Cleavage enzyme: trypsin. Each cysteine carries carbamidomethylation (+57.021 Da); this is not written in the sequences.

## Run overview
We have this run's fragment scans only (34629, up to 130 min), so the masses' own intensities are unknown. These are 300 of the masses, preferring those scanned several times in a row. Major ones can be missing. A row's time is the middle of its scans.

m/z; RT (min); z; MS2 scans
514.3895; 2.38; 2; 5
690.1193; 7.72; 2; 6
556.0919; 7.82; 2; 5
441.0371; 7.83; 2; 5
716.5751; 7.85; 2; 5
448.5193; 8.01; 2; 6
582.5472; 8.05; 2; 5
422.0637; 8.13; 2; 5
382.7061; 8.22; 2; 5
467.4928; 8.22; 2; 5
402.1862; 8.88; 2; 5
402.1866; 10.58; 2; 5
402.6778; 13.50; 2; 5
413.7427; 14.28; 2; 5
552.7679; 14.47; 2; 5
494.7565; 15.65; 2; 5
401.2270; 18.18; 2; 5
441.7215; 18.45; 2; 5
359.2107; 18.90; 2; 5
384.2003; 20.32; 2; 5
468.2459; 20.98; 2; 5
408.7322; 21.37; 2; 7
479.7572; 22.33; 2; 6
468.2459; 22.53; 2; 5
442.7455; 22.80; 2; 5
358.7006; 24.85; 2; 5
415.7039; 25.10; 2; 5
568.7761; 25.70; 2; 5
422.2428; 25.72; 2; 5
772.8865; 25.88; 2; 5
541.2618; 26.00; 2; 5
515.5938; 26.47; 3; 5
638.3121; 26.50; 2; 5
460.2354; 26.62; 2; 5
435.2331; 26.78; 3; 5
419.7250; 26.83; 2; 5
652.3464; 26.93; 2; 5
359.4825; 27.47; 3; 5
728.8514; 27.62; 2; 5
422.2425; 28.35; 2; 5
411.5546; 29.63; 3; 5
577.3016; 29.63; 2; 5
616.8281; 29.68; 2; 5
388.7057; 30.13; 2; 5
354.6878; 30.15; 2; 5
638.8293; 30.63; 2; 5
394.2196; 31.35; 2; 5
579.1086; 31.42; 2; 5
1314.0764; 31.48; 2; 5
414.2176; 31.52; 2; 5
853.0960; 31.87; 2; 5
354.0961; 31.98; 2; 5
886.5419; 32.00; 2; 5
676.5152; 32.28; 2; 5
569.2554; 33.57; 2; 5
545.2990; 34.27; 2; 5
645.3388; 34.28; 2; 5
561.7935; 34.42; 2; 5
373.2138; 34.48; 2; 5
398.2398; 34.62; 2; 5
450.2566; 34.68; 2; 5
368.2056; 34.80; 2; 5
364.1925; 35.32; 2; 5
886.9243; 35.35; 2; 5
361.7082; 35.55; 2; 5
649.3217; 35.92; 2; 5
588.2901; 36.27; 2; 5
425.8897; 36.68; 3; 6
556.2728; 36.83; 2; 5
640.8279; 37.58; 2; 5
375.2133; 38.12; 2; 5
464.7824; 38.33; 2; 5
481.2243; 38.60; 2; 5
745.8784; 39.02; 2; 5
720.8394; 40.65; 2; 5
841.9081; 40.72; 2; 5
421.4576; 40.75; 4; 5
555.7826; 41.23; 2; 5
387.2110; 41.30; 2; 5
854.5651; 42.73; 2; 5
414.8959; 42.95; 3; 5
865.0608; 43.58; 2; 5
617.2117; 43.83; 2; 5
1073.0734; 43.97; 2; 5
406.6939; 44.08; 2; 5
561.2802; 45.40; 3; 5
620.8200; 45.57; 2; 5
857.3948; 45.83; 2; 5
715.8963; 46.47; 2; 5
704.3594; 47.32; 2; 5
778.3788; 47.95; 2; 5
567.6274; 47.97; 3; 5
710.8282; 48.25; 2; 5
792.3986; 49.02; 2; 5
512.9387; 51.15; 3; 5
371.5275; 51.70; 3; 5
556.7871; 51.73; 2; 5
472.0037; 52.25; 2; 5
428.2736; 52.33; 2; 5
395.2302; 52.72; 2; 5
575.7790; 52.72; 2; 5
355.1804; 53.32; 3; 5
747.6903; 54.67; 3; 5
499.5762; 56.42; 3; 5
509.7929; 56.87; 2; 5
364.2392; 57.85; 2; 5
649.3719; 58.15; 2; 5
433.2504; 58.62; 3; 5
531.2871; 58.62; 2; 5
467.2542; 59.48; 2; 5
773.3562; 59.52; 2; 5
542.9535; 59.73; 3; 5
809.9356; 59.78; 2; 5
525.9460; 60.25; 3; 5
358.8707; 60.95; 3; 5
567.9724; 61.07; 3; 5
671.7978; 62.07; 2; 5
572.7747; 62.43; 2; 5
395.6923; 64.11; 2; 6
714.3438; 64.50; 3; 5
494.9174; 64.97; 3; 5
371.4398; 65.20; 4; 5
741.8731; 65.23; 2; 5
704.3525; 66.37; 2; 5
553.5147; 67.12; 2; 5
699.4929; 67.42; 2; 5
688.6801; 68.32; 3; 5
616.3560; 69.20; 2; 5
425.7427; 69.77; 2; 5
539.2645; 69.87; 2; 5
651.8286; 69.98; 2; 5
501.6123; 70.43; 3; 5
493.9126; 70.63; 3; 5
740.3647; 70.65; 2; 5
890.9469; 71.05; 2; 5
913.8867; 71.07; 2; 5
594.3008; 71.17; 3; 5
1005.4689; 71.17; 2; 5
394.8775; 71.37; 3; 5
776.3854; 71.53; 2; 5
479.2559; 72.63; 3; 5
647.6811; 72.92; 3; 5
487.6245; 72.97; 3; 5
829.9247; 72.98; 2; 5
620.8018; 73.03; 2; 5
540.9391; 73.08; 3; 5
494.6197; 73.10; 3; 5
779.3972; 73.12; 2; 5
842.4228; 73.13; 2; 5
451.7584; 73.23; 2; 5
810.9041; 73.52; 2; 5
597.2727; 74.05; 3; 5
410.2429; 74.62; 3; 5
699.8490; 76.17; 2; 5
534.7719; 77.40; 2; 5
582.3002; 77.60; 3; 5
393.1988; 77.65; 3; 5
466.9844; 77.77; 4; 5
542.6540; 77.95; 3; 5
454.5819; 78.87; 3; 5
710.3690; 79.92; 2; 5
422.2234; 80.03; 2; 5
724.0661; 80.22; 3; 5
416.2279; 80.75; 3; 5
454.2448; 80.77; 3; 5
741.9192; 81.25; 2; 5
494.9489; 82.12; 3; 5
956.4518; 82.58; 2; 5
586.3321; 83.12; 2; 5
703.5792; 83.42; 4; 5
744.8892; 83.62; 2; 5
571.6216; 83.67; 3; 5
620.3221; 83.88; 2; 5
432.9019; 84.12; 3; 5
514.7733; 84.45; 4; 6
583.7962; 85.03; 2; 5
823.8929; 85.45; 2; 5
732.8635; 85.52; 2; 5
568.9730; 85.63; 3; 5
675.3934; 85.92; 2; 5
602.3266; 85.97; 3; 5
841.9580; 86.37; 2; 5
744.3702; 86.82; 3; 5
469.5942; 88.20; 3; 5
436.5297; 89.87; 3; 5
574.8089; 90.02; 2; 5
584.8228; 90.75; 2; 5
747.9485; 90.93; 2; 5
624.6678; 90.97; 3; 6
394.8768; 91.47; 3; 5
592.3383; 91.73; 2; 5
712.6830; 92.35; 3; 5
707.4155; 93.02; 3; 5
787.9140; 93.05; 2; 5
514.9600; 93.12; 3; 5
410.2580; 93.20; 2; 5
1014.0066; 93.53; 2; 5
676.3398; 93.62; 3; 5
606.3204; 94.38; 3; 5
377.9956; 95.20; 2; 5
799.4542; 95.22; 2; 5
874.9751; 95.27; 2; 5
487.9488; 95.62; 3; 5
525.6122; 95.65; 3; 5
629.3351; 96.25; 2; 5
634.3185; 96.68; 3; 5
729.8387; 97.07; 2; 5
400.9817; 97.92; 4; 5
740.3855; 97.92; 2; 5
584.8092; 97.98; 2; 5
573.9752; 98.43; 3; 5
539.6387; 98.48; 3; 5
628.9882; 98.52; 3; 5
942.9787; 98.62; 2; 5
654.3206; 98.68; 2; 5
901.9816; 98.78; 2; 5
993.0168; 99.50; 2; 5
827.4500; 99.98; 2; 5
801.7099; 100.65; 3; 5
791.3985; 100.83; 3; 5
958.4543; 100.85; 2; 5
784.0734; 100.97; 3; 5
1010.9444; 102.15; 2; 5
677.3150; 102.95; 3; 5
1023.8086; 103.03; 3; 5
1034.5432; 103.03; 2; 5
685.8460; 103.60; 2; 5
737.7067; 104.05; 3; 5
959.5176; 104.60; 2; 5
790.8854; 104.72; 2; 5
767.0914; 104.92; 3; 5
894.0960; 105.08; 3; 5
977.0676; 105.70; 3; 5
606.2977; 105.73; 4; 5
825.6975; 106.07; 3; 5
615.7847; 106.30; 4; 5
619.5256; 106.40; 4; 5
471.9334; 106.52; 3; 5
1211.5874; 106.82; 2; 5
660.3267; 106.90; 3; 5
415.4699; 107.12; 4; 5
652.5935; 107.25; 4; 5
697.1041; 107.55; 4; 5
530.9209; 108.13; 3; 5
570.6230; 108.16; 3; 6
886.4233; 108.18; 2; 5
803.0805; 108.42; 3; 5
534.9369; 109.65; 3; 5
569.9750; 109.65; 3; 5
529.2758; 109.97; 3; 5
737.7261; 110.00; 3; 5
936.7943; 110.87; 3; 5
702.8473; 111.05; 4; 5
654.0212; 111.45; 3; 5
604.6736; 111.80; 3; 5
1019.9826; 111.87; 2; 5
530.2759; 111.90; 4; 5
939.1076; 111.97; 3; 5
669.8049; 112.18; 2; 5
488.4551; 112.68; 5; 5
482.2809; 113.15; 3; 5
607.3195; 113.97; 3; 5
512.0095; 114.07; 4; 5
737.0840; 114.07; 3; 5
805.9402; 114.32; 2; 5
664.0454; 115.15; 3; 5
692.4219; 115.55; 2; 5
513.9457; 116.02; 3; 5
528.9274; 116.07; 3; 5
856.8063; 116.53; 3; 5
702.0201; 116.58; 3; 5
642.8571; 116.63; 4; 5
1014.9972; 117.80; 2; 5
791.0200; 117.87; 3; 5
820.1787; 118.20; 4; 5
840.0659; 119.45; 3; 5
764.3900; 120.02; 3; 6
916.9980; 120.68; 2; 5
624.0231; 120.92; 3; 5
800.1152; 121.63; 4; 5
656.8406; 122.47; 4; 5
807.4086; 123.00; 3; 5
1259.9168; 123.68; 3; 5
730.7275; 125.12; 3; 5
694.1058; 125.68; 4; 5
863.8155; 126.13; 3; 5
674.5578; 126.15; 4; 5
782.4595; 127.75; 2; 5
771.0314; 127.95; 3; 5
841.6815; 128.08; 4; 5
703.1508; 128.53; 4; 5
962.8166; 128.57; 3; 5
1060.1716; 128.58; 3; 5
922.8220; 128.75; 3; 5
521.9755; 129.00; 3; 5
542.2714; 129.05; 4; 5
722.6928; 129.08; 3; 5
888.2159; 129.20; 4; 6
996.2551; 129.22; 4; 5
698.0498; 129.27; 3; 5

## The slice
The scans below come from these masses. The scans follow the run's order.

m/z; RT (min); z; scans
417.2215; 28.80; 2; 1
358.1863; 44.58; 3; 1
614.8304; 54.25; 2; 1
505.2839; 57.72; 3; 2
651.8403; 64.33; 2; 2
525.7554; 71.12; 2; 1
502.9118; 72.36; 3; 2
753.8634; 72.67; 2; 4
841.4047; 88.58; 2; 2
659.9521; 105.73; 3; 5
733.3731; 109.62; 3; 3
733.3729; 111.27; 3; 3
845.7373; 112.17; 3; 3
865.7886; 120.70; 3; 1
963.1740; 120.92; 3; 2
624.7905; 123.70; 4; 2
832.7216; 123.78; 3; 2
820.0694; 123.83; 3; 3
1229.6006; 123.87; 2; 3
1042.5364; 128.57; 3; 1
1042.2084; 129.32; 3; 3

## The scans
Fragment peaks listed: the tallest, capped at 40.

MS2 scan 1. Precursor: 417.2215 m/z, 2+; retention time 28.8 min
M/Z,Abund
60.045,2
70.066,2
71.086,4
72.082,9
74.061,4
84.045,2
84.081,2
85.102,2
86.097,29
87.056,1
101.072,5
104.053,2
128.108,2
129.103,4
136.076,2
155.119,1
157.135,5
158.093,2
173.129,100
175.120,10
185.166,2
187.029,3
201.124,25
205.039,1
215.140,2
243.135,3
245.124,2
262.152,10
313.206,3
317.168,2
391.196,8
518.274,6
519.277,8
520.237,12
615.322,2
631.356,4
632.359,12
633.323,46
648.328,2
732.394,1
Interpreted peaks: 175.12 is y1 +R | 262.15 is y2 +S | 391.20 is y3 +E | 520.24 is y4 +E | 633.32 is y5 +L | 317.17 is y5^2 | 732.39 is y6 +V | 201.12 is b2 +TV | 158.09 is y1-NH3 | 245.12 is y2-NH3 | 74.06 is a1 | 173.13 is a2 | 215.14 is internal-LE-CO | 243.14 is internal-LE | 60.05 is Imm-S | 72.08 is Imm-V | 84.05 is Imm-E-H2O | 86.10 is Imm-L/I
Candidate sequences:
  TVLEESR - high

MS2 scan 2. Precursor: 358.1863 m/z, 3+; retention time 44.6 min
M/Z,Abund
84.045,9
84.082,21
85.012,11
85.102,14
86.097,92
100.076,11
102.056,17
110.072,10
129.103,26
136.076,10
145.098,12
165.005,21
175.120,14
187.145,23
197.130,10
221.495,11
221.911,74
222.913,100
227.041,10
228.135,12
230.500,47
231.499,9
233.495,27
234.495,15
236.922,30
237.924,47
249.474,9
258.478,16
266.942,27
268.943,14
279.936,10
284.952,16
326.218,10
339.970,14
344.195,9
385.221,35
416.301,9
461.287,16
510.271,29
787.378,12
Interpreted peaks: 510.27 is y4 | 787.38 is y6 +NY | 129.10 is y1-H2O | 145.10 is a2 | 84.05 is Imm-E-H2O | 84.08 is Imm-K-NH3 | 86.10 is Imm-L/I | 102.06 is Imm-E | 110.07 is Imm-H | 136.08 is Imm-Y
Candidate sequences:
  ATLNYPHEK - fairly high

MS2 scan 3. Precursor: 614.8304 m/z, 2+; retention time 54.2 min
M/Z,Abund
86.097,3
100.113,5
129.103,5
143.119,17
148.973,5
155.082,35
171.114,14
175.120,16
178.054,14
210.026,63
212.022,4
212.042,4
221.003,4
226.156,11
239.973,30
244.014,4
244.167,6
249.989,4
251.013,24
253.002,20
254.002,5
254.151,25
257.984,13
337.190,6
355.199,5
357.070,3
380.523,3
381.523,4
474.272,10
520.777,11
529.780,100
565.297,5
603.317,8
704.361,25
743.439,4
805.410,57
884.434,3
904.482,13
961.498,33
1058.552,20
Interpreted peaks: 175.12 is y1 +R | 474.27 is y4 +AID | 603.32 is y5 +E | 704.36 is y6 +T | 805.41 is y7 +T | 904.48 is y8 +V | 961.50 is y9 +G | 1058.55 is y10 +P | 529.78 is y10^2 | 565.30 is y11^2 +A | 171.11 is b2 +VA | 520.78 is y10-H2O^2 | 143.12 is a2 | 155.08 is internal-PG | 254.15 is internal-PGV | 355.20 is internal-PGVT | 86.10 is Imm-L/I
Candidate sequences:
  VAPGVTTEAIDR - high

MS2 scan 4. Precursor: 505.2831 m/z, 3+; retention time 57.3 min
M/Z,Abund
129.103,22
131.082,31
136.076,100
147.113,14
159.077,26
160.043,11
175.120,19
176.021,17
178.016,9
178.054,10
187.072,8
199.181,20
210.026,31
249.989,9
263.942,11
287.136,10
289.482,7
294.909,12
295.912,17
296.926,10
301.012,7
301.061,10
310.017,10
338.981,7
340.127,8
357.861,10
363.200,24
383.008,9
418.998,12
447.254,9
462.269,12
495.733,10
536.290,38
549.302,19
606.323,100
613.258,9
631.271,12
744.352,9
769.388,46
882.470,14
Interpreted peaks: 147.11 is y1 +K | 287.14 is b3 +QSA | 549.30 is b10^2 | 606.32 is b11^2 +N | 129.10 is y1-H2O
Candidate sequences:
  QSADAILRLENVGK - very low
Probably mixed in: SAGETGQLYGSVSTR [z=3] - 159.08 is b2 | 175.12 is y1 | 363.20 is y3 | 462.27 is y4 | 631.27 is b7 | 744.35 is b8 | 769.39 is y7 | 882.47 is y8

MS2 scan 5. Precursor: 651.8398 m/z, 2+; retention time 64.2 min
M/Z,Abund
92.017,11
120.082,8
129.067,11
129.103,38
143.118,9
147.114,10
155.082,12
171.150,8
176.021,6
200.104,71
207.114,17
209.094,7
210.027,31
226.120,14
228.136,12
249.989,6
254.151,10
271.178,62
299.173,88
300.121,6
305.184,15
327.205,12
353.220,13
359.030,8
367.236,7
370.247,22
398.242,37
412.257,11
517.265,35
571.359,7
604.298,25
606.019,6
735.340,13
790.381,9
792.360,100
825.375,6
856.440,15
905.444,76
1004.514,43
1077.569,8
Interpreted peaks: 147.11 is y1 +K | 305.18 is y3 +SA | 517.27 is y5 +PD | 604.30 is y6 +S | 735.34 is y7 +M | 792.36 is y8 +G | 905.44 is y9 +I | 1004.51 is y10 +V | 129.07 is b2 +AG | 200.10 is b3 +A | 299.17 is b4 +V | 398.24 is b5 +V | 129.10 is y1-H2O | 271.18 is a4 | 370.25 is a5 | 228.14 is internal-GAV | 300.12 is internal-SPD | 327.21 is internal-GAVV
Candidate sequences:
  AGAVVIGMSPDSAK - high

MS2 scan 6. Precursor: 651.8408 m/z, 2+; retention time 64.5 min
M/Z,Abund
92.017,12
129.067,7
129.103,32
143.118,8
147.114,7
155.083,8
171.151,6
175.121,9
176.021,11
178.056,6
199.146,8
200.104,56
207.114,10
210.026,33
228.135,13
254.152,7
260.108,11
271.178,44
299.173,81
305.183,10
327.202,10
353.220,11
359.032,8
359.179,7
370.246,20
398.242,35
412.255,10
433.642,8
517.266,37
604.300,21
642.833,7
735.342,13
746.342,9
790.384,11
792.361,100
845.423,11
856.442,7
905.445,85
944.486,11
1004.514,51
The same precursor as scan 5 and at about the same time. The peaks in common include that scan's y1, y3, y5, y6, y7, y8, y9 and y10.
Interpreted peaks: 147.11 is y1 +K | 305.18 is y3 +SA | 517.27 is y5 +PD | 604.30 is y6 +S | 735.34 is y7 +M | 792.36 is y8 +G | 905.45 is y9 +I | 1004.51 is y10 +V | 129.07 is b2 +AG | 200.10 is b3 +A | 299.17 is b4 +V | 398.24 is b5 +V | 129.10 is y1-H2O | 271.18 is a4 | 370.25 is a5 | 642.83 is prec-H2O^2 | 171.15 is internal-VV-CO | 199.15 is internal-VV | 228.14 is internal-GAV | 327.20 is internal-GAVV
Candidate sequences:
  AGAVVIGMSPDSAK - high

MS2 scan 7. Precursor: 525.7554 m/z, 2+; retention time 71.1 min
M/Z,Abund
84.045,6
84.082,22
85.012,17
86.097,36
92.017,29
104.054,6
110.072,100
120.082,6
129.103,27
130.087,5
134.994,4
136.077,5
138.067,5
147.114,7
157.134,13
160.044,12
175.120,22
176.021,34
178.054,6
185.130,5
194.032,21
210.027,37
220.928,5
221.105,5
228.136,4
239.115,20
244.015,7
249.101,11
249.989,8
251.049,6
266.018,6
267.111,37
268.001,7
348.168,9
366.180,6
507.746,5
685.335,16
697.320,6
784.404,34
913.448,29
Interpreted peaks: 175.12 is y1 +R | 685.34 is y5 | 784.40 is y6 +V | 913.45 is y7 +E | 267.11 is b2 +HE | 366.18 is b3 +V | 249.10 is b2-H2O | 348.17 is b3-H2O | 239.12 is a2 | 84.05 is Imm-E-H2O | 110.07 is Imm-H | 120.08 is Imm-F
Candidate sequences:
  HEVFFSER - high

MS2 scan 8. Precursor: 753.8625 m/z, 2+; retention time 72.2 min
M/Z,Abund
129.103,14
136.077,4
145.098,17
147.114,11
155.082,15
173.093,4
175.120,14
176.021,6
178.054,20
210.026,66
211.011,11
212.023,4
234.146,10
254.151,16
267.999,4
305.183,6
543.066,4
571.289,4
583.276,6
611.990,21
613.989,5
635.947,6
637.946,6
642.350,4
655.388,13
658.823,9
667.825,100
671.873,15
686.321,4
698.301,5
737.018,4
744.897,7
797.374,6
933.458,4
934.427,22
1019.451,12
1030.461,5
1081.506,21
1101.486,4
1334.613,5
Interpreted peaks: 147.11 is y1 +K | 234.15 is y2 +S | 305.18 is y3 +A | 583.28 is y5 +YD | 698.30 is y6 +D | 797.37 is y7 +V | 934.43 is y8 +H | 1081.51 is y9 +F | 667.83 is y12^2 +PGV | 173.09 is b2 +TA | 129.10 is y1-H2O | 658.82 is y12-H2O^2 | 155.08 is b2-H2O | 145.10 is a2 | 254.15 is internal-PGV | 136.08 is Imm-Y
Candidate sequences:
  TAPGVFHVDYDASK - high

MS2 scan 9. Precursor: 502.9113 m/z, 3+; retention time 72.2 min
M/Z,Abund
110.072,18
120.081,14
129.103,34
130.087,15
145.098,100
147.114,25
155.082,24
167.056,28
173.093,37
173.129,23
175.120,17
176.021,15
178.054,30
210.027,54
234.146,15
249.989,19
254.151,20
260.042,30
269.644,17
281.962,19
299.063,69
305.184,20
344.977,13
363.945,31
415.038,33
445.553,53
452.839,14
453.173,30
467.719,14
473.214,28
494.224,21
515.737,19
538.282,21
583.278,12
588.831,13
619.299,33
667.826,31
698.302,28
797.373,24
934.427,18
Same neutral mass as scan 8, in a different charge state and at about the same time. The peaks in common include scan 8's y1, y2, y3, y5, y6, y7, y8 and y12^2.
Interpreted peaks: 147.11 is y1 +K | 234.15 is y2 +S | 305.18 is y3 +A | 583.28 is y5 +YD | 698.30 is y6 +D | 797.37 is y7 +V | 934.43 is y8 +H | 467.72 is y8^2 | 619.30 is y11^2 +GVF | 667.83 is y12^2 +P | 445.55 is y12^3 | 173.09 is b2 +TA | 129.10 is y1-H2O | 130.09 is y1-NH3 | 155.08 is b2-H2O | 145.10 is a2 | 254.15 is internal-PGV | 538.28 is internal-PGVFH | 110.07 is Imm-H | 120.08 is Imm-F
Candidate sequences:
  TAPGVFHVDYDASK - high

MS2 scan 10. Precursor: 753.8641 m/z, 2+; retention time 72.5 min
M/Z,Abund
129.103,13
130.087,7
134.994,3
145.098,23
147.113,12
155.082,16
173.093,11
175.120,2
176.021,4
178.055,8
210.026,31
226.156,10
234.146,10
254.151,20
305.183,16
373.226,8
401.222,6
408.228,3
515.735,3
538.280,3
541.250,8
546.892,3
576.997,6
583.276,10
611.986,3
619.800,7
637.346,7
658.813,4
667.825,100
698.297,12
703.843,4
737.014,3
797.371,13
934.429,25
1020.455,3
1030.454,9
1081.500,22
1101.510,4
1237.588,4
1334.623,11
The same neutral mass as scan 9, at another charge and at about the same time. Recurring here: that scan's y1, y2, y3, y5, y6, y7, y8 and y12^2.
Interpreted peaks: 147.11 is y1 +K | 234.15 is y2 +S | 305.18 is y3 +A | 583.28 is y5 +YD | 698.30 is y6 +D | 797.37 is y7 +V | 934.43 is y8 +H | 1081.50 is y9 +F | 541.25 is y9^2 | 1237.59 is y11 +GV | 667.83 is y12^2 +P | 173.09 is b2 +TA | 129.10 is y1-H2O | 130.09 is y1-NH3 | 658.81 is y12-H2O^2 | 155.08 is b2-H2O | 408.23 is b5-H2O | 145.10 is a2 | 254.15 is internal-PGV | 401.22 is internal-PGVF | 538.28 is internal-PGVFH | 637.35 is internal-PGVFHV
Candidate sequences:
  TAPGVFHVDYDASK - high

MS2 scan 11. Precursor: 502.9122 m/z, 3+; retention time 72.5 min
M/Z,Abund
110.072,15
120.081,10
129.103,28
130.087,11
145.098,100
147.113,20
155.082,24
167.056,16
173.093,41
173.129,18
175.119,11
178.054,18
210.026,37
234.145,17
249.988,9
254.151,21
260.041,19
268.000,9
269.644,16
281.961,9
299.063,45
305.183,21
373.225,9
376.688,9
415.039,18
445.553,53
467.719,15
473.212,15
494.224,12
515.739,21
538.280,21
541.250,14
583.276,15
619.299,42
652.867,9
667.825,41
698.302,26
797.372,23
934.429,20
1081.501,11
The same neutral mass as scan 10, at another charge and at about the same time. The peaks in common include that scan's y3, y5, y6, y7, y8, y9, y9^2 and y12^2.
Interpreted peaks: 147.11 is y1 +K | 234.15 is y2 +S | 305.18 is y3 +A | 583.28 is y5 +YD | 698.30 is y6 +D | 797.37 is y7 +V | 934.43 is y8 +H | 467.72 is y8^2 | 1081.50 is y9 +F | 541.25 is y9^2 | 619.30 is y11^2 +GV | 667.83 is y12^2 +P | 445.55 is y12^3 | 173.09 is b2 +TA | 129.10 is y1-H2O | 130.09 is y1-NH3 | 155.08 is b2-H2O | 145.10 is a2 | 254.15 is internal-PGV | 538.28 is internal-PGVFH | 110.07 is Imm-H | 120.08 is Imm-F
Candidate sequences:
  TAPGVFHVDYDASK - high

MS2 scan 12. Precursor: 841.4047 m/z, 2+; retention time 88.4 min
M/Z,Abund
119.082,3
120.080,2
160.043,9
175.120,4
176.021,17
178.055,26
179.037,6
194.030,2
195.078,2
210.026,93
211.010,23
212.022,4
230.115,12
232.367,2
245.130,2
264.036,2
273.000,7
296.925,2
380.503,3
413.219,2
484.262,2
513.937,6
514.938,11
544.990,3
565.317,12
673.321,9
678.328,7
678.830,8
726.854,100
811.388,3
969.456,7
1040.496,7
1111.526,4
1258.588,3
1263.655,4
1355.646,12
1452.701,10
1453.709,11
Interpreted peaks: 175.12 is y1 +R | 565.32 is y5 | 811.39 is y7 +MD | 969.46 is y9 +SA | 1040.50 is y10 +A | 1111.53 is y11 +A | 1258.59 is y12 +F | 1355.65 is y13 +P | 678.33 is y13^2 | 1452.70 is y14 +P | 726.85 is y14^2 | 230.12 is b2 +TQ | 245.13 is internal-PF | 413.22 is internal-PPFA | 484.26 is internal-PPFAA | 120.08 is Imm-F | 678.83 is y13^2 13C | 1453.71 is y14 13C
Candidate sequences:
  TQPPFAASAMDGYAVR - high

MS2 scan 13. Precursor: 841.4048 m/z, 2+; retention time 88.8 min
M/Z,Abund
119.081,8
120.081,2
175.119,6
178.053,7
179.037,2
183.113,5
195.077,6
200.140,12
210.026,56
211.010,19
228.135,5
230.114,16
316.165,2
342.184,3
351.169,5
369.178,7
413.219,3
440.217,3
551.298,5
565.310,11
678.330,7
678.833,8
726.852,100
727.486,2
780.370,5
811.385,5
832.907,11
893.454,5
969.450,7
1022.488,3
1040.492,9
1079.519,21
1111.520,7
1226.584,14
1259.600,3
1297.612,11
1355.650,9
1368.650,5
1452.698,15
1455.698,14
The same precursor as scan 12 and at about the same time. Recurring here: scan 12's y7, y9, y10, y11, y13, y13^2, y14 and y14^2.
Interpreted peaks: 175.12 is y1 +R | 565.31 is y5 | 811.39 is y7 +MD | 969.45 is y9 +SA | 1040.49 is y10 +A | 1111.52 is y11 +A | 1355.65 is y13 +PF | 678.33 is y13^2 | 1452.70 is y14 +P | 726.85 is y14^2 | 230.11 is b2 +TQ | 1022.49 is y10-H2O | 316.17 is internal-PFA | 342.18 is internal-PPF | 413.22 is internal-PPFA | 120.08 is Imm-F | 678.83 is y13^2 13C
Candidate sequences:
  TQPPFAASAMDGYAVR - high

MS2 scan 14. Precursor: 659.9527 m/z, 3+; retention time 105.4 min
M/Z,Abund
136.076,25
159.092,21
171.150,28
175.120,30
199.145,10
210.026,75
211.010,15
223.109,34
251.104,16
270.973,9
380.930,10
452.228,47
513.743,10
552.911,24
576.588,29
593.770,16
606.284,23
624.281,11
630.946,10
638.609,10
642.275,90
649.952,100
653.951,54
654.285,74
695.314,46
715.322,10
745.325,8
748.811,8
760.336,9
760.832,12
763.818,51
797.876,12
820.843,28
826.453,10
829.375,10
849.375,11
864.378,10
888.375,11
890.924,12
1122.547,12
Interpreted peaks: nothing assigned
Candidate sequences: unidentified

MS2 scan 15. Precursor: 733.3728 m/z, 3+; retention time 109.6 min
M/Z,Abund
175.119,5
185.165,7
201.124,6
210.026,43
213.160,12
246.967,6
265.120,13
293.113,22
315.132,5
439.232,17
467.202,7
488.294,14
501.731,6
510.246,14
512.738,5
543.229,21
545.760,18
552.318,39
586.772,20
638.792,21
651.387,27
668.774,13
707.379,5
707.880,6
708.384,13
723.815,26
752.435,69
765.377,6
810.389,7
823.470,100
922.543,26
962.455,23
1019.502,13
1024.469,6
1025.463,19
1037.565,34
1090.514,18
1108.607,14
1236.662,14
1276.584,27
Interpreted peaks: 175.12 is y1 +R | 439.23 is y3 +YT | 552.32 is y4 +L | 651.39 is y5 +V | 752.44 is y6 +T | 823.47 is y7 +A | 922.54 is y8 +V | 1037.57 is y9 +D | 1108.61 is y10 +A | 1236.66 is y12 +GA | 467.20 is b5 | 962.46 is b10 | 510.25 is b11^2 +G | 1090.51 is b12 +A | 545.76 is b12^2 | 1276.58 is b14 +AD | 638.79 is b14^2 | 501.73 is b11-NH3^2 | 185.17 is internal-VL-CO | 201.12 is internal-TV | 213.16 is internal-VL | 265.12 is internal-YT | 315.13 is internal-GAAD | 543.23 is internal-PMGAAD
Candidate sequences:
  ANSGHPGLPMGAADVATVLYTR - high

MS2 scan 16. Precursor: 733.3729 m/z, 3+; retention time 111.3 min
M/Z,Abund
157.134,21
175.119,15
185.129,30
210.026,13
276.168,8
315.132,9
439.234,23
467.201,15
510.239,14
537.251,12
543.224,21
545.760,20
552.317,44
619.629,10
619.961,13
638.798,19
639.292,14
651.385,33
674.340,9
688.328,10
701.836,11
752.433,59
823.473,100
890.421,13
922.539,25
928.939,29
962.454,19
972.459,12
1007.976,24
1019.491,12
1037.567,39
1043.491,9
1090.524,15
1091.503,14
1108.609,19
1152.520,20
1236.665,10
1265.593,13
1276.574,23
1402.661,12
Same precursor as scan 15, but 2 min later. The peaks in common include scan 15's y4, y5, y6, y7, y8, y9, y10 and y12.
Interpreted peaks: 175.12 is y1 +R | 276.17 is y2 +T | 439.23 is y3 +Y | 552.32 is y4 +L | 651.39 is y5 +V | 752.43 is y6 +T | 823.47 is y7 +A | 922.54 is y8 +V | 1037.57 is y9 +D | 1108.61 is y10 +A | 1236.67 is y12 +GA | 467.20 is b5 | 962.45 is b10 | 1019.49 is b11 +G | 510.24 is b11^2 | 1090.52 is b12 +A | 545.76 is b12^2 | 1276.57 is b14 +AD | 638.80 is b14^2 | 688.33 is b15^2 +V | 537.25 is b12-NH3^2 | 315.13 is internal-GAAD | 543.22 is internal-PMGAAD
Candidate sequences:
  ANSGHPGLPMGAADVATVLYTR - high
Probably mixed in: LAASPDELHIFDSEGHSFAR [z=3] - 185.13 is b2 | 674.34 is y6 | 890.42 is y8 | 1265.59 is y11 | 1402.66 is y12

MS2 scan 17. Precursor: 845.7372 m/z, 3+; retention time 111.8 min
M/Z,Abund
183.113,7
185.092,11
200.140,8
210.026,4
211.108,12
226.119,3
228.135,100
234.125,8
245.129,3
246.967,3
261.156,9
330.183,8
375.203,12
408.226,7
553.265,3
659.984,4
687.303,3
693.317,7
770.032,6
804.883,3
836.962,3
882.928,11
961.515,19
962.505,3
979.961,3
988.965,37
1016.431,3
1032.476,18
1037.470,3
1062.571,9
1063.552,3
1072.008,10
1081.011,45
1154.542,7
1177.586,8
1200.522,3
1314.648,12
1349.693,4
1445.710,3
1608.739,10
Interpreted peaks: 261.16 is y2 +NK | 408.23 is y3 +F | 961.52 is y8 | 1062.57 is y9 +T | 1177.59 is y10 +D | 1314.65 is y11 +H | 1445.71 is y12 +M | 1608.74 is y13 +Y | 804.88 is y13^2 | 882.93 is y15^2 +GV | 988.97 is y17^2 +PD | 1032.48 is y18^2 +S | 1081.01 is y19^2 +P | 1154.54 is y20^2 +F | 770.03 is y20^3 | 228.14 is b2 +IN | 375.20 is b3 +F | 979.96 is y17-H2O^2 | 1072.01 is y19-H2O^2 | 211.11 is b2-NH3 | 200.14 is a2 | 185.09 is internal-PS | 226.12 is internal-PQ | 245.13 is internal-FP | 553.27 is internal-PSPDGV
Candidate sequences:
  INFPSPDGVYMHDTPQQSLFNK - high

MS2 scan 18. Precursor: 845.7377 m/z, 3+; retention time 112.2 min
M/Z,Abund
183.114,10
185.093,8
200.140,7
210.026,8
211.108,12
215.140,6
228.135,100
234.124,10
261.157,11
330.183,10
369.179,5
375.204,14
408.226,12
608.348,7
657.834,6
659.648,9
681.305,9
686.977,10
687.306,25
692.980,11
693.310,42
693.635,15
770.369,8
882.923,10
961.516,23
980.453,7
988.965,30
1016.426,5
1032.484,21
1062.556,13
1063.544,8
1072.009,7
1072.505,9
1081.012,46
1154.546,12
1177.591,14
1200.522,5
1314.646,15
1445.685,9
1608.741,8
Same precursor as scan 17 and at about the same time. Recurring here: that scan's y11, y12, y13, y15^2, y17^2, y18^2, y19^2 and y20^2.
Interpreted peaks: 261.16 is y2 +NK | 408.23 is y3 +F | 608.35 is y5 +SL | 961.52 is y8 +PQQ | 1062.56 is y9 +T | 1177.59 is y10 +D | 1314.65 is y11 +H | 657.83 is y11^2 | 1445.69 is y12 +M | 1608.74 is y13 +Y | 882.92 is y15^2 +GV | 988.97 is y17^2 +PD | 1032.48 is y18^2 +S | 1081.01 is y19^2 +P | 1154.55 is y20^2 +F | 228.14 is b2 +IN | 375.20 is b3 +F | 980.45 is y17-NH3^2 | 1072.01 is y19-H2O^2 | 211.11 is b2-NH3 | 1072.51 is b10-H2O | 200.14 is a2 | 185.09 is internal-PS | 369.18 is internal-PDGV
Candidate sequences:
  INFPSPDGVYMHDTPQQSLFNK - high

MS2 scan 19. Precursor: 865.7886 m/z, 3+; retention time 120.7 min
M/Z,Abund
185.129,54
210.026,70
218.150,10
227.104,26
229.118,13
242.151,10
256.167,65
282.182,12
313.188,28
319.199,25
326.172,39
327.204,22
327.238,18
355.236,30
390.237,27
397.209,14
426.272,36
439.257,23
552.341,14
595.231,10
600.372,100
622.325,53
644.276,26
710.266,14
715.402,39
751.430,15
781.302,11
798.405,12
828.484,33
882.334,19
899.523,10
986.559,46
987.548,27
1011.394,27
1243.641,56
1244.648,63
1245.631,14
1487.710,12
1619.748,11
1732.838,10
Interpreted peaks: 218.15 is y2 +AK | 319.20 is y3 +T | 390.24 is y4 +A | 600.37 is y6 +PI | 715.40 is y7 +D | 828.48 is y8 +L | 899.52 is y9 +A | 986.56 is y10 +S | 1243.64 is y12 +PC | 622.33 is y12^2 | 1487.71 is y14 +DE | 185.13 is b2 +AI | 256.17 is b3 +A | 355.24 is b4 +V | 426.27 is b5 +A | 751.43 is b8 +PEV | 327.24 is a4 | 227.10 is internal-PE | 229.12 is internal-EV | 242.15 is internal-AVA | 282.18 is internal-PIA | 326.17 is internal-PEV | 397.21 is internal-VAPE | 439.26 is internal-PEVI | 552.34 is internal-PEVIL | 644.28 is internal-PCSALD | 1244.65 is y12 13C
Candidate sequences:
  AIAVAPEVILMDEPCSALDPIATAK - high

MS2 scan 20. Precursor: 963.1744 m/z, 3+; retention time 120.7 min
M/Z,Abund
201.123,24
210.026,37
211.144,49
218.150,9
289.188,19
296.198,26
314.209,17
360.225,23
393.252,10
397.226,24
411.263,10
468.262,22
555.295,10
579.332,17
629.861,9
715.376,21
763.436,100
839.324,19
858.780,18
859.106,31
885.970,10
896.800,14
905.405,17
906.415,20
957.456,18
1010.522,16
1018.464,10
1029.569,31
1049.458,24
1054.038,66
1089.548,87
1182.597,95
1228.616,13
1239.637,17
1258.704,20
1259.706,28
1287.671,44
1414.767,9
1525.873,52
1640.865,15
Interpreted peaks: 218.15 is y2 +AK | 289.19 is y3 +A | 360.23 is y4 +A | 1029.57 is y10 | 579.33 is y11^2 +K | 1258.70 is y12 +T | 629.86 is y12^2 | 1525.87 is y15 +PAV | 763.44 is y15^2 | 1010.52 is y19^2 | 1054.04 is y20^2 +S | 1089.55 is y21^2 +A | 1182.60 is y22^2 +W | 1287.67 is y24^2 +PI | 858.78 is y24^3 | 201.12 is b2 +LS | 314.21 is b3 +L | 411.26 is b4 +P | 296.20 is b3-H2O | 393.25 is b4-H2O | 211.14 is internal-LP | 397.23 is internal-PIW | 468.26 is internal-PIWA | 555.30 is internal-PIWAS | 1259.71 is y12 13C
Candidate sequences:
  LSLPIWASSYEDPAVTKGQEELIAAAK - high

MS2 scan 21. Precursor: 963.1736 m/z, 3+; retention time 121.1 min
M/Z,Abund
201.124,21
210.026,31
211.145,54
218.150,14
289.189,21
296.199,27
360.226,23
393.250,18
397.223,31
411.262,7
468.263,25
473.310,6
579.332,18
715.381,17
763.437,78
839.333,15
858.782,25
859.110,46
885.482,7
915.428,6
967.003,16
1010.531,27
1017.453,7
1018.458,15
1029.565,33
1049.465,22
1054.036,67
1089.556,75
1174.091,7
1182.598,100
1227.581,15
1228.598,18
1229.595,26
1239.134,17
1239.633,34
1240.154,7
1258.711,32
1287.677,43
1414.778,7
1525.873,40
The same precursor as scan 20 and at about the same time. Shared peaks include that scan's y15, y15^2, y19^2, y20^2, y21^2, y22^2, y24^2 and y24^3.
Interpreted peaks: 218.15 is y2 +AK | 289.19 is y3 +A | 360.23 is y4 +A | 473.31 is y5 +I | 1029.57 is y10 | 579.33 is y11^2 +K | 1258.71 is y12 +T | 1525.87 is y15 +PAV | 763.44 is y15^2 | 885.48 is y17^2 +ED | 967.00 is y18^2 +Y | 1010.53 is y19^2 +S | 1054.04 is y20^2 +S | 1089.56 is y21^2 +A | 1182.60 is y22^2 +W | 1239.13 is y23^2 +I | 1287.68 is y24^2 +P | 858.78 is y24^3 | 201.12 is b2 +LS | 411.26 is b4 +LP | 1174.09 is y22-NH3^2 | 296.20 is b3-H2O | 393.25 is b4-H2O | 211.15 is internal-LP | 397.22 is internal-PIW | 468.26 is internal-PIWA | 859.11 is y24^3 13C | 1239.63 is y23^2 13C
Candidate sequences:
  LSLPIWASSYEDPAVTKGQEELIAAAK - high

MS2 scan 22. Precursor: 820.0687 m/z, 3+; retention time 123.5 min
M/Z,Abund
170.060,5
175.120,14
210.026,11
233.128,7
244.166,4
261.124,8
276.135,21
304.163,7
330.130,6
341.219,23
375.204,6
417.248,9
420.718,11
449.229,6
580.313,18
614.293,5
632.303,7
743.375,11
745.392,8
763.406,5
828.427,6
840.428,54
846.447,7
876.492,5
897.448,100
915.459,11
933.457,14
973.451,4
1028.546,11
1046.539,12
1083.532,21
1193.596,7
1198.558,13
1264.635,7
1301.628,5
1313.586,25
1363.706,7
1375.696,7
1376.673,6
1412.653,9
Interpreted peaks: 175.12 is y1 +R | 304.16 is y2 +E | 417.25 is y3 +I | 580.31 is y4 +Y | 743.38 is y5 +Y | 840.43 is y6 +P | 420.72 is y6^2 | 897.45 is y7 +G | 449.23 is y7^2 | 1083.53 is y8 +W | 1198.56 is y9 +D | 1313.59 is y10 +D | 1412.65 is y11 +V | 632.30 is b6 | 745.39 is b7 +L | 846.45 is b8 +T | 614.29 is b6-H2O | 828.43 is b8-H2O | 915.46 is b9-H2O | 1028.55 is b10-H2O | 233.13 is internal-PY-CO | 261.12 is internal-PY | 330.13 is internal-VDD
Candidate sequences:
  FGPTTQLTSIVDDWGPYYIER - high

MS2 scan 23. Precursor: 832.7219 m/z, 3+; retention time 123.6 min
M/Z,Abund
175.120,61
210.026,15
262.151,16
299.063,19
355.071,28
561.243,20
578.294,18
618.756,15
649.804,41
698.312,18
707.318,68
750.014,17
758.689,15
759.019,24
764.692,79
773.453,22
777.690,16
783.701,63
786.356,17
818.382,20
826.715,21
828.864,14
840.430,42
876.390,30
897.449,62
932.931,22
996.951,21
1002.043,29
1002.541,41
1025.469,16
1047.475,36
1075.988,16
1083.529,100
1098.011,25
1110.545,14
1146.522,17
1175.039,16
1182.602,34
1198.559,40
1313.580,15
Against scan 22, the neutral mass is about 37.96 Da heavier. Shared peaks include that scan's y1, y6, y7 and y8.
Interpreted peaks: 175.12 is y1 +R | 840.43 is y6 | 897.45 is y7 +G | 1083.53 is y8 +W | 618.76 is y9^2 +D(+37.96) | 876.39 is y14^2 | 932.93 is y15^2 +L | 996.95 is y16^2 +Q | 1047.48 is y17^2 +T | 1098.01 is y18^2 +T | 1146.52 is y19^2 +P | 764.69 is y19^3 | 1175.04 is y20^2 +G | 783.70 is y20^3 | 826.72 is prec-H2O^3
Candidate sequences:
  FGPTTQLTSIVDDWGPYYIER plus a potassium ion in place of a proton (+37.956 Da), site not determined - fairly high

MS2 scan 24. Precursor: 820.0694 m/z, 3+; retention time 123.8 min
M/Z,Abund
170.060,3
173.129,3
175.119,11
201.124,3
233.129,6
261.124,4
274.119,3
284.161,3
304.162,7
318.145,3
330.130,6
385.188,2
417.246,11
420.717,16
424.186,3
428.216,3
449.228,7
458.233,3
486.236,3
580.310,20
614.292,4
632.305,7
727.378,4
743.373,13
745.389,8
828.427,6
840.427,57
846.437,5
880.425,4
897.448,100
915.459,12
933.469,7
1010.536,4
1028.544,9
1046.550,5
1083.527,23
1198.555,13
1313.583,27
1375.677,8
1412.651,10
The same precursor as scan 22 and at about the same time. Shared peaks include that scan's y6, y6^2, y7, y7^2, y8, y9, y10 and y11.
Interpreted peaks: 175.12 is y1 +R | 304.16 is y2 +E | 417.25 is y3 +I | 580.31 is y4 +Y | 743.37 is y5 +Y | 840.43 is y6 +P | 420.72 is y6^2 | 897.45 is y7 +G | 449.23 is y7^2 | 1083.53 is y8 +W | 1198.56 is y9 +D | 1313.58 is y10 +D | 1412.65 is y11 +V | 632.31 is b6 | 745.39 is b7 +L | 846.44 is b8 +T | 933.47 is b9 +S | 1046.55 is b10 +I | 1375.68 is b13 +VDD | 880.43 is y7-NH3 | 385.19 is b4-H2O | 486.24 is b5-H2O | 614.29 is b6-H2O | 727.38 is b7-H2O | 828.43 is b8-H2O | 915.46 is b9-H2O | 1028.54 is b10-H2O | 173.13 is internal-SI-CO | 201.12 is internal-SI | 233.13 is internal-PY-CO | 261.12 is internal-PY | 318.15 is internal-GPY | 330.13 is internal-VDD | 424.19 is internal-PYY | 428.22 is internal-PTTQ
Candidate sequences:
  FGPTTQLTSIVDDWGPYYIER - high

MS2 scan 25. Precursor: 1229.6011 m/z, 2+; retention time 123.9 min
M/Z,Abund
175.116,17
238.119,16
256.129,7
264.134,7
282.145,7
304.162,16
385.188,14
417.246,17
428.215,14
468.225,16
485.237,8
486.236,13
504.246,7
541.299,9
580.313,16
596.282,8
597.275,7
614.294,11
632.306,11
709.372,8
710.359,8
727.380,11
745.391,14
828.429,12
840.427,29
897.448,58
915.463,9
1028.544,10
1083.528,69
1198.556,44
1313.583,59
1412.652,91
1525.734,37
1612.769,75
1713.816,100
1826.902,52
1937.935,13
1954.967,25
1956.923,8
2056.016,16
The same neutral mass as scan 24, at another charge and at about the same time. Shared peaks include that scan's y3, y4, y6, y7, y8, y9, y10 and y11.
Interpreted peaks: 304.16 is y2 +ER | 417.25 is y3 +I | 580.31 is y4 +Y | 840.43 is y6 +PY | 897.45 is y7 +G | 1083.53 is y8 +W | 1198.56 is y9 +D | 1313.58 is y10 +D | 1412.65 is y11 +V | 1525.73 is y12 +I | 1612.77 is y13 +S | 1713.82 is y14 +T | 1826.90 is y15 +L | 1954.97 is y16 +Q | 2056.02 is y17 +T | 504.25 is b5 | 632.31 is b6 +Q | 745.39 is b7 +L | 1937.94 is y16-NH3 | 385.19 is b4-H2O | 486.24 is b5-H2O | 614.29 is b6-H2O | 727.38 is b7-H2O | 828.43 is b8-H2O | 915.46 is b9-H2O | 1028.54 is b10-H2O | 238.12 is internal-GPT-H2O | 256.13 is internal-GPT | 428.22 is internal-PTTQ | 541.30 is internal-PTTQL
Candidate sequences:
  FGPTTQLTSIVDDWGPYYIER - high

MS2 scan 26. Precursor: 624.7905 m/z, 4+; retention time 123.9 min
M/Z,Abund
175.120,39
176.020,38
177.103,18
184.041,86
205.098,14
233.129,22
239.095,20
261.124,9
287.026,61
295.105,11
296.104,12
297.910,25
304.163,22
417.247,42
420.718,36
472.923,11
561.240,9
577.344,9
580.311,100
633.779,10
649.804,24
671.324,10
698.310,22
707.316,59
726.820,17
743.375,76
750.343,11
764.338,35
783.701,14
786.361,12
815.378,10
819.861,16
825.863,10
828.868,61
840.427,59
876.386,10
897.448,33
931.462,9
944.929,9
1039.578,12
Against scan 25, the neutral mass is about 37.95 Da heavier. The peaks in common include scan 25's y2, y3, y4, y6 and y7.
Interpreted peaks: 175.12 is y1 +R | 304.16 is y2 +E | 417.25 is y3 +I | 580.31 is y4 +Y | 743.38 is y5 +Y | 840.43 is y6 +P | 420.72 is y6^2 | 897.45 is y7 +G | 825.86 is y13^2 | 876.39 is y14^2 +T | 205.10 is b2 +FG | 177.10 is a2 | 233.13 is internal-PY-CO | 261.12 is internal-PY
Candidate sequences:
  FGPTTQLTSIVDDWGPYYIER with a calcium ion in place of two protons (+37.947 Da); the site is not settled - fairly high

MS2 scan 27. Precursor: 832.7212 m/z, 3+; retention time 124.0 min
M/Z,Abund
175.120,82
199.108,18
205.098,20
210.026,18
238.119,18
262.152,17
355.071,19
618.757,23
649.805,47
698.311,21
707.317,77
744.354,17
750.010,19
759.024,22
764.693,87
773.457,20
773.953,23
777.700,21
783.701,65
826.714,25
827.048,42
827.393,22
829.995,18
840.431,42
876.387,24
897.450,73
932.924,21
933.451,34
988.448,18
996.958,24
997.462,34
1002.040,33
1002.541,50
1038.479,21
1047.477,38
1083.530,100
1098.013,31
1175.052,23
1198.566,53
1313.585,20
The same precursor as scan 23 and at about the same time. Shared peaks include scan 23's y14^2, y15^2, y16^2, y17^2, y18^2, y19^3, y20^2 and y20^3.
Interpreted peaks: 175.12 is y1 +R | 840.43 is y6 | 897.45 is y7 +G | 1083.53 is y8 +W | 618.76 is y9^2 +D(+37.96) | 876.39 is y14^2 | 932.92 is y15^2 +L | 996.96 is y16^2 +Q | 1047.48 is y17^2 +T | 1098.01 is y18^2 +T | 764.69 is y19^3 +P | 1175.05 is y20^2 +G | 783.70 is y20^3 | 205.10 is b2 +FG | 933.45 is b9 | 988.45 is y16-NH3^2 | 1038.48 is y17-H2O^2 | 826.71 is prec-H2O^3 | 827.05 is prec-NH3^3 | 199.11 is internal-PT | 997.46 is y16^2 13C
Candidate sequences:
  FGPTTQLTSIVDDWGPYYIER plus a potassium ion in place of a proton (+37.956 Da), site not determined - fairly high

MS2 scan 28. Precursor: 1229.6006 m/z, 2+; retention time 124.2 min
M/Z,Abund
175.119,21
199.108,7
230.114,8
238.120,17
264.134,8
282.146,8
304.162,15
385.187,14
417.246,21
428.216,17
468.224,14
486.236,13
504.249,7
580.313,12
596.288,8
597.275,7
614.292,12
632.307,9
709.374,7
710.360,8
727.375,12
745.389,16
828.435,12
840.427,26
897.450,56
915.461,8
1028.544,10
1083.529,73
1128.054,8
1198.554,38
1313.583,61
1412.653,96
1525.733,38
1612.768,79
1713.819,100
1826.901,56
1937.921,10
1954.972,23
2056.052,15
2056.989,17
Same neutral mass as scan 24, in a different charge state and at about the same time. Recurring here: that scan's y3, y4, y6, y7, y8, y9, y10 and y11.
Interpreted peaks: 175.12 is y1 +R | 304.16 is y2 +E | 417.25 is y3 +I | 580.31 is y4 +Y | 840.43 is y6 +PY | 897.45 is y7 +G | 1083.53 is y8 +W | 1198.55 is y9 +D | 1313.58 is y10 +D | 1412.65 is y11 +V | 1525.73 is y12 +I | 1612.77 is y13 +S | 1713.82 is y14 +T | 1826.90 is y15 +L | 1954.97 is y16 +Q | 504.25 is b5 | 632.31 is b6 +Q | 745.39 is b7 +L | 1937.92 is y16-NH3 | 385.19 is b4-H2O | 486.24 is b5-H2O | 614.29 is b6-H2O | 727.38 is b7-H2O | 828.44 is b8-H2O | 915.46 is b9-H2O | 1028.54 is b10-H2O | 199.11 is internal-PT | 230.11 is internal-TQ | 428.22 is internal-PTTQ
Candidate sequences:
  FGPTTQLTSIVDDWGPYYIER - high

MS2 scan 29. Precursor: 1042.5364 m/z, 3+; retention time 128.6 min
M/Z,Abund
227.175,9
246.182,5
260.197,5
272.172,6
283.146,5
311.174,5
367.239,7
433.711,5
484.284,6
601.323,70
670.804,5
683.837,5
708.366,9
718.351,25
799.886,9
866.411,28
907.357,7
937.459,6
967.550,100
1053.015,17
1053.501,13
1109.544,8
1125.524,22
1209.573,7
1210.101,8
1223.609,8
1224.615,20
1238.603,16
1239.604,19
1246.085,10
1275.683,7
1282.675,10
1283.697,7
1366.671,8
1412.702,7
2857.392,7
Interpreted peaks: 260.20 is y2 +IK | 601.32 is y5 +PED | 967.55 is y9 | 484.28 is y9^2 | 1282.68 is y12 +DTV | 937.46 is b8 | 1125.52 is b10 +GM | 1238.60 is b11 +L | 1366.67 is b12 +Q | 683.84 is b12^2 | 718.35 is b13-H2O^2 | 799.89 is b14-H2O^2 | 227.18 is internal-II | 1239.60 is b11 13C
Candidate sequences:
  AMQIIHNEGMLQSYLLDTVPGLVPEDIK picked at isotope +1 - fairly high

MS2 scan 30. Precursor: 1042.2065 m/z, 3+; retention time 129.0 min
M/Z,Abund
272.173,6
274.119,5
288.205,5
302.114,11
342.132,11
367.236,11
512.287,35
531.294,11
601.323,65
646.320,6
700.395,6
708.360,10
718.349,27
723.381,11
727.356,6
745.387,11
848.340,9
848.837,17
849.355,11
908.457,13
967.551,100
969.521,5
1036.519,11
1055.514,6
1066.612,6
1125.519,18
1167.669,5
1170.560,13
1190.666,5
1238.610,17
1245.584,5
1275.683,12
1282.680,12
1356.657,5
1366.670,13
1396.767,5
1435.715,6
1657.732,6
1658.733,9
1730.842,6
Interpreted peaks: 601.32 is y5 | 700.40 is y6 +V | 967.55 is y9 +PGL | 1066.61 is y10 +V | 1167.67 is y11 +T | 1125.52 is b10 | 1238.61 is b11 +L | 1366.67 is b12 +Q | 727.36 is b13^2 +S | 718.35 is b13-H2O^2 | 342.13 is internal-PED | 367.24 is internal-VPGL
Candidate sequences:
  AMQIIHNEGMLQSYLLDTVPGLVPEDIK - fairly high

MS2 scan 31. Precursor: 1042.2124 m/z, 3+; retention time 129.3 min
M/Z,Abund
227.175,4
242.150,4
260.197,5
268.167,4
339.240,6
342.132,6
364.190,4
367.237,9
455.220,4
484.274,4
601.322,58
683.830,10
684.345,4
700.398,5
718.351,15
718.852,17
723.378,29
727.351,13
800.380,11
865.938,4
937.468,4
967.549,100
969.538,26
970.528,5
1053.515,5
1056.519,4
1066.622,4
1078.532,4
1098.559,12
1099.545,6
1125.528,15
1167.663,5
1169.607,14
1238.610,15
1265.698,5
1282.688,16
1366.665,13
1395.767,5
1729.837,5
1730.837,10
Same precursor as scan 30 and at about the same time. Shared peaks include that scan's b11, b12, b13^2, y5, y6, y9, y10 and y11.
Interpreted peaks: 260.20 is y2 +IK | 601.32 is y5 +PED | 700.40 is y6 +V | 967.55 is y9 +PGL | 484.27 is y9^2 | 1066.62 is y10 +V | 1167.66 is y11 +T | 1282.69 is y12 +D | 1395.77 is y13 +L | 937.47 is b8 | 1125.53 is b10 +GM | 1238.61 is b11 +L | 1366.67 is b12 +Q | 683.83 is b12^2 | 727.35 is b13^2 +S | 1729.84 is b15 +YL | 718.35 is b13-H2O^2 | 800.38 is b14-NH3^2 | 227.18 is internal-II | 242.15 is internal-QI | 268.17 is internal-PGL | 342.13 is internal-PED | 364.19 is internal-SYL | 367.24 is internal-VPGL | 718.85 is b13-H2O^2 13C | 1730.84 is b15 13C
Candidate sequences:
  AMQIIHNEGMLQSYLLDTVPGLVPEDIK - fairly high

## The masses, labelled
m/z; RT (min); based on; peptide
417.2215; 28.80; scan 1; TVLEESR
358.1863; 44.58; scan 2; ATLNYPHEK
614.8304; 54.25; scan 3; VAPGVTTEAIDR
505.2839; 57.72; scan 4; QSADAILRLENVGK (only a guess)
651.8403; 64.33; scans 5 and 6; AGAVVIGMSPDSAK
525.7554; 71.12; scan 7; HEVFFSER
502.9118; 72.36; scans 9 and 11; TAPGVFHVDYDASK
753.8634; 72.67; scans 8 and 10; TAPGVFHVDYDASK
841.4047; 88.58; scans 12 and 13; TQPPFAASAMDGYAVR
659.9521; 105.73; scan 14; not assigned
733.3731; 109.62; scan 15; ANSGHPGLPMGAADVATVLYTR
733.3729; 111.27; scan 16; ANSGHPGLPMGAADVATVLYTR
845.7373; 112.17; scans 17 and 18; INFPSPDGVYMHDTPQQSLFNK
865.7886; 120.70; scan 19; AIAVAPEVILMDEPCSALDPIATAK
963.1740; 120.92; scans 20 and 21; LSLPIWASSYEDPAVTKGQEELIAAAK
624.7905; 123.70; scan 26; FGPTTQLTSIVDDWGPYYIER + a calcium ion in place of two protons (+37.947 Da) (site open)
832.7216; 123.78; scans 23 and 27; FGPTTQLTSIVDDWGPYYIER with a potassium ion in place of a proton (+37.956 Da) (unlocalised)
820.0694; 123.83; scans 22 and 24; FGPTTQLTSIVDDWGPYYIER
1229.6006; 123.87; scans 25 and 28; FGPTTQLTSIVDDWGPYYIER
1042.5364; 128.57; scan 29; AMQIIHNEGMLQSYLLDTVPGLVPEDIK picked at isotope +1
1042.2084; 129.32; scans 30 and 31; AMQIIHNEGMLQSYLLDTVPGLVPEDIK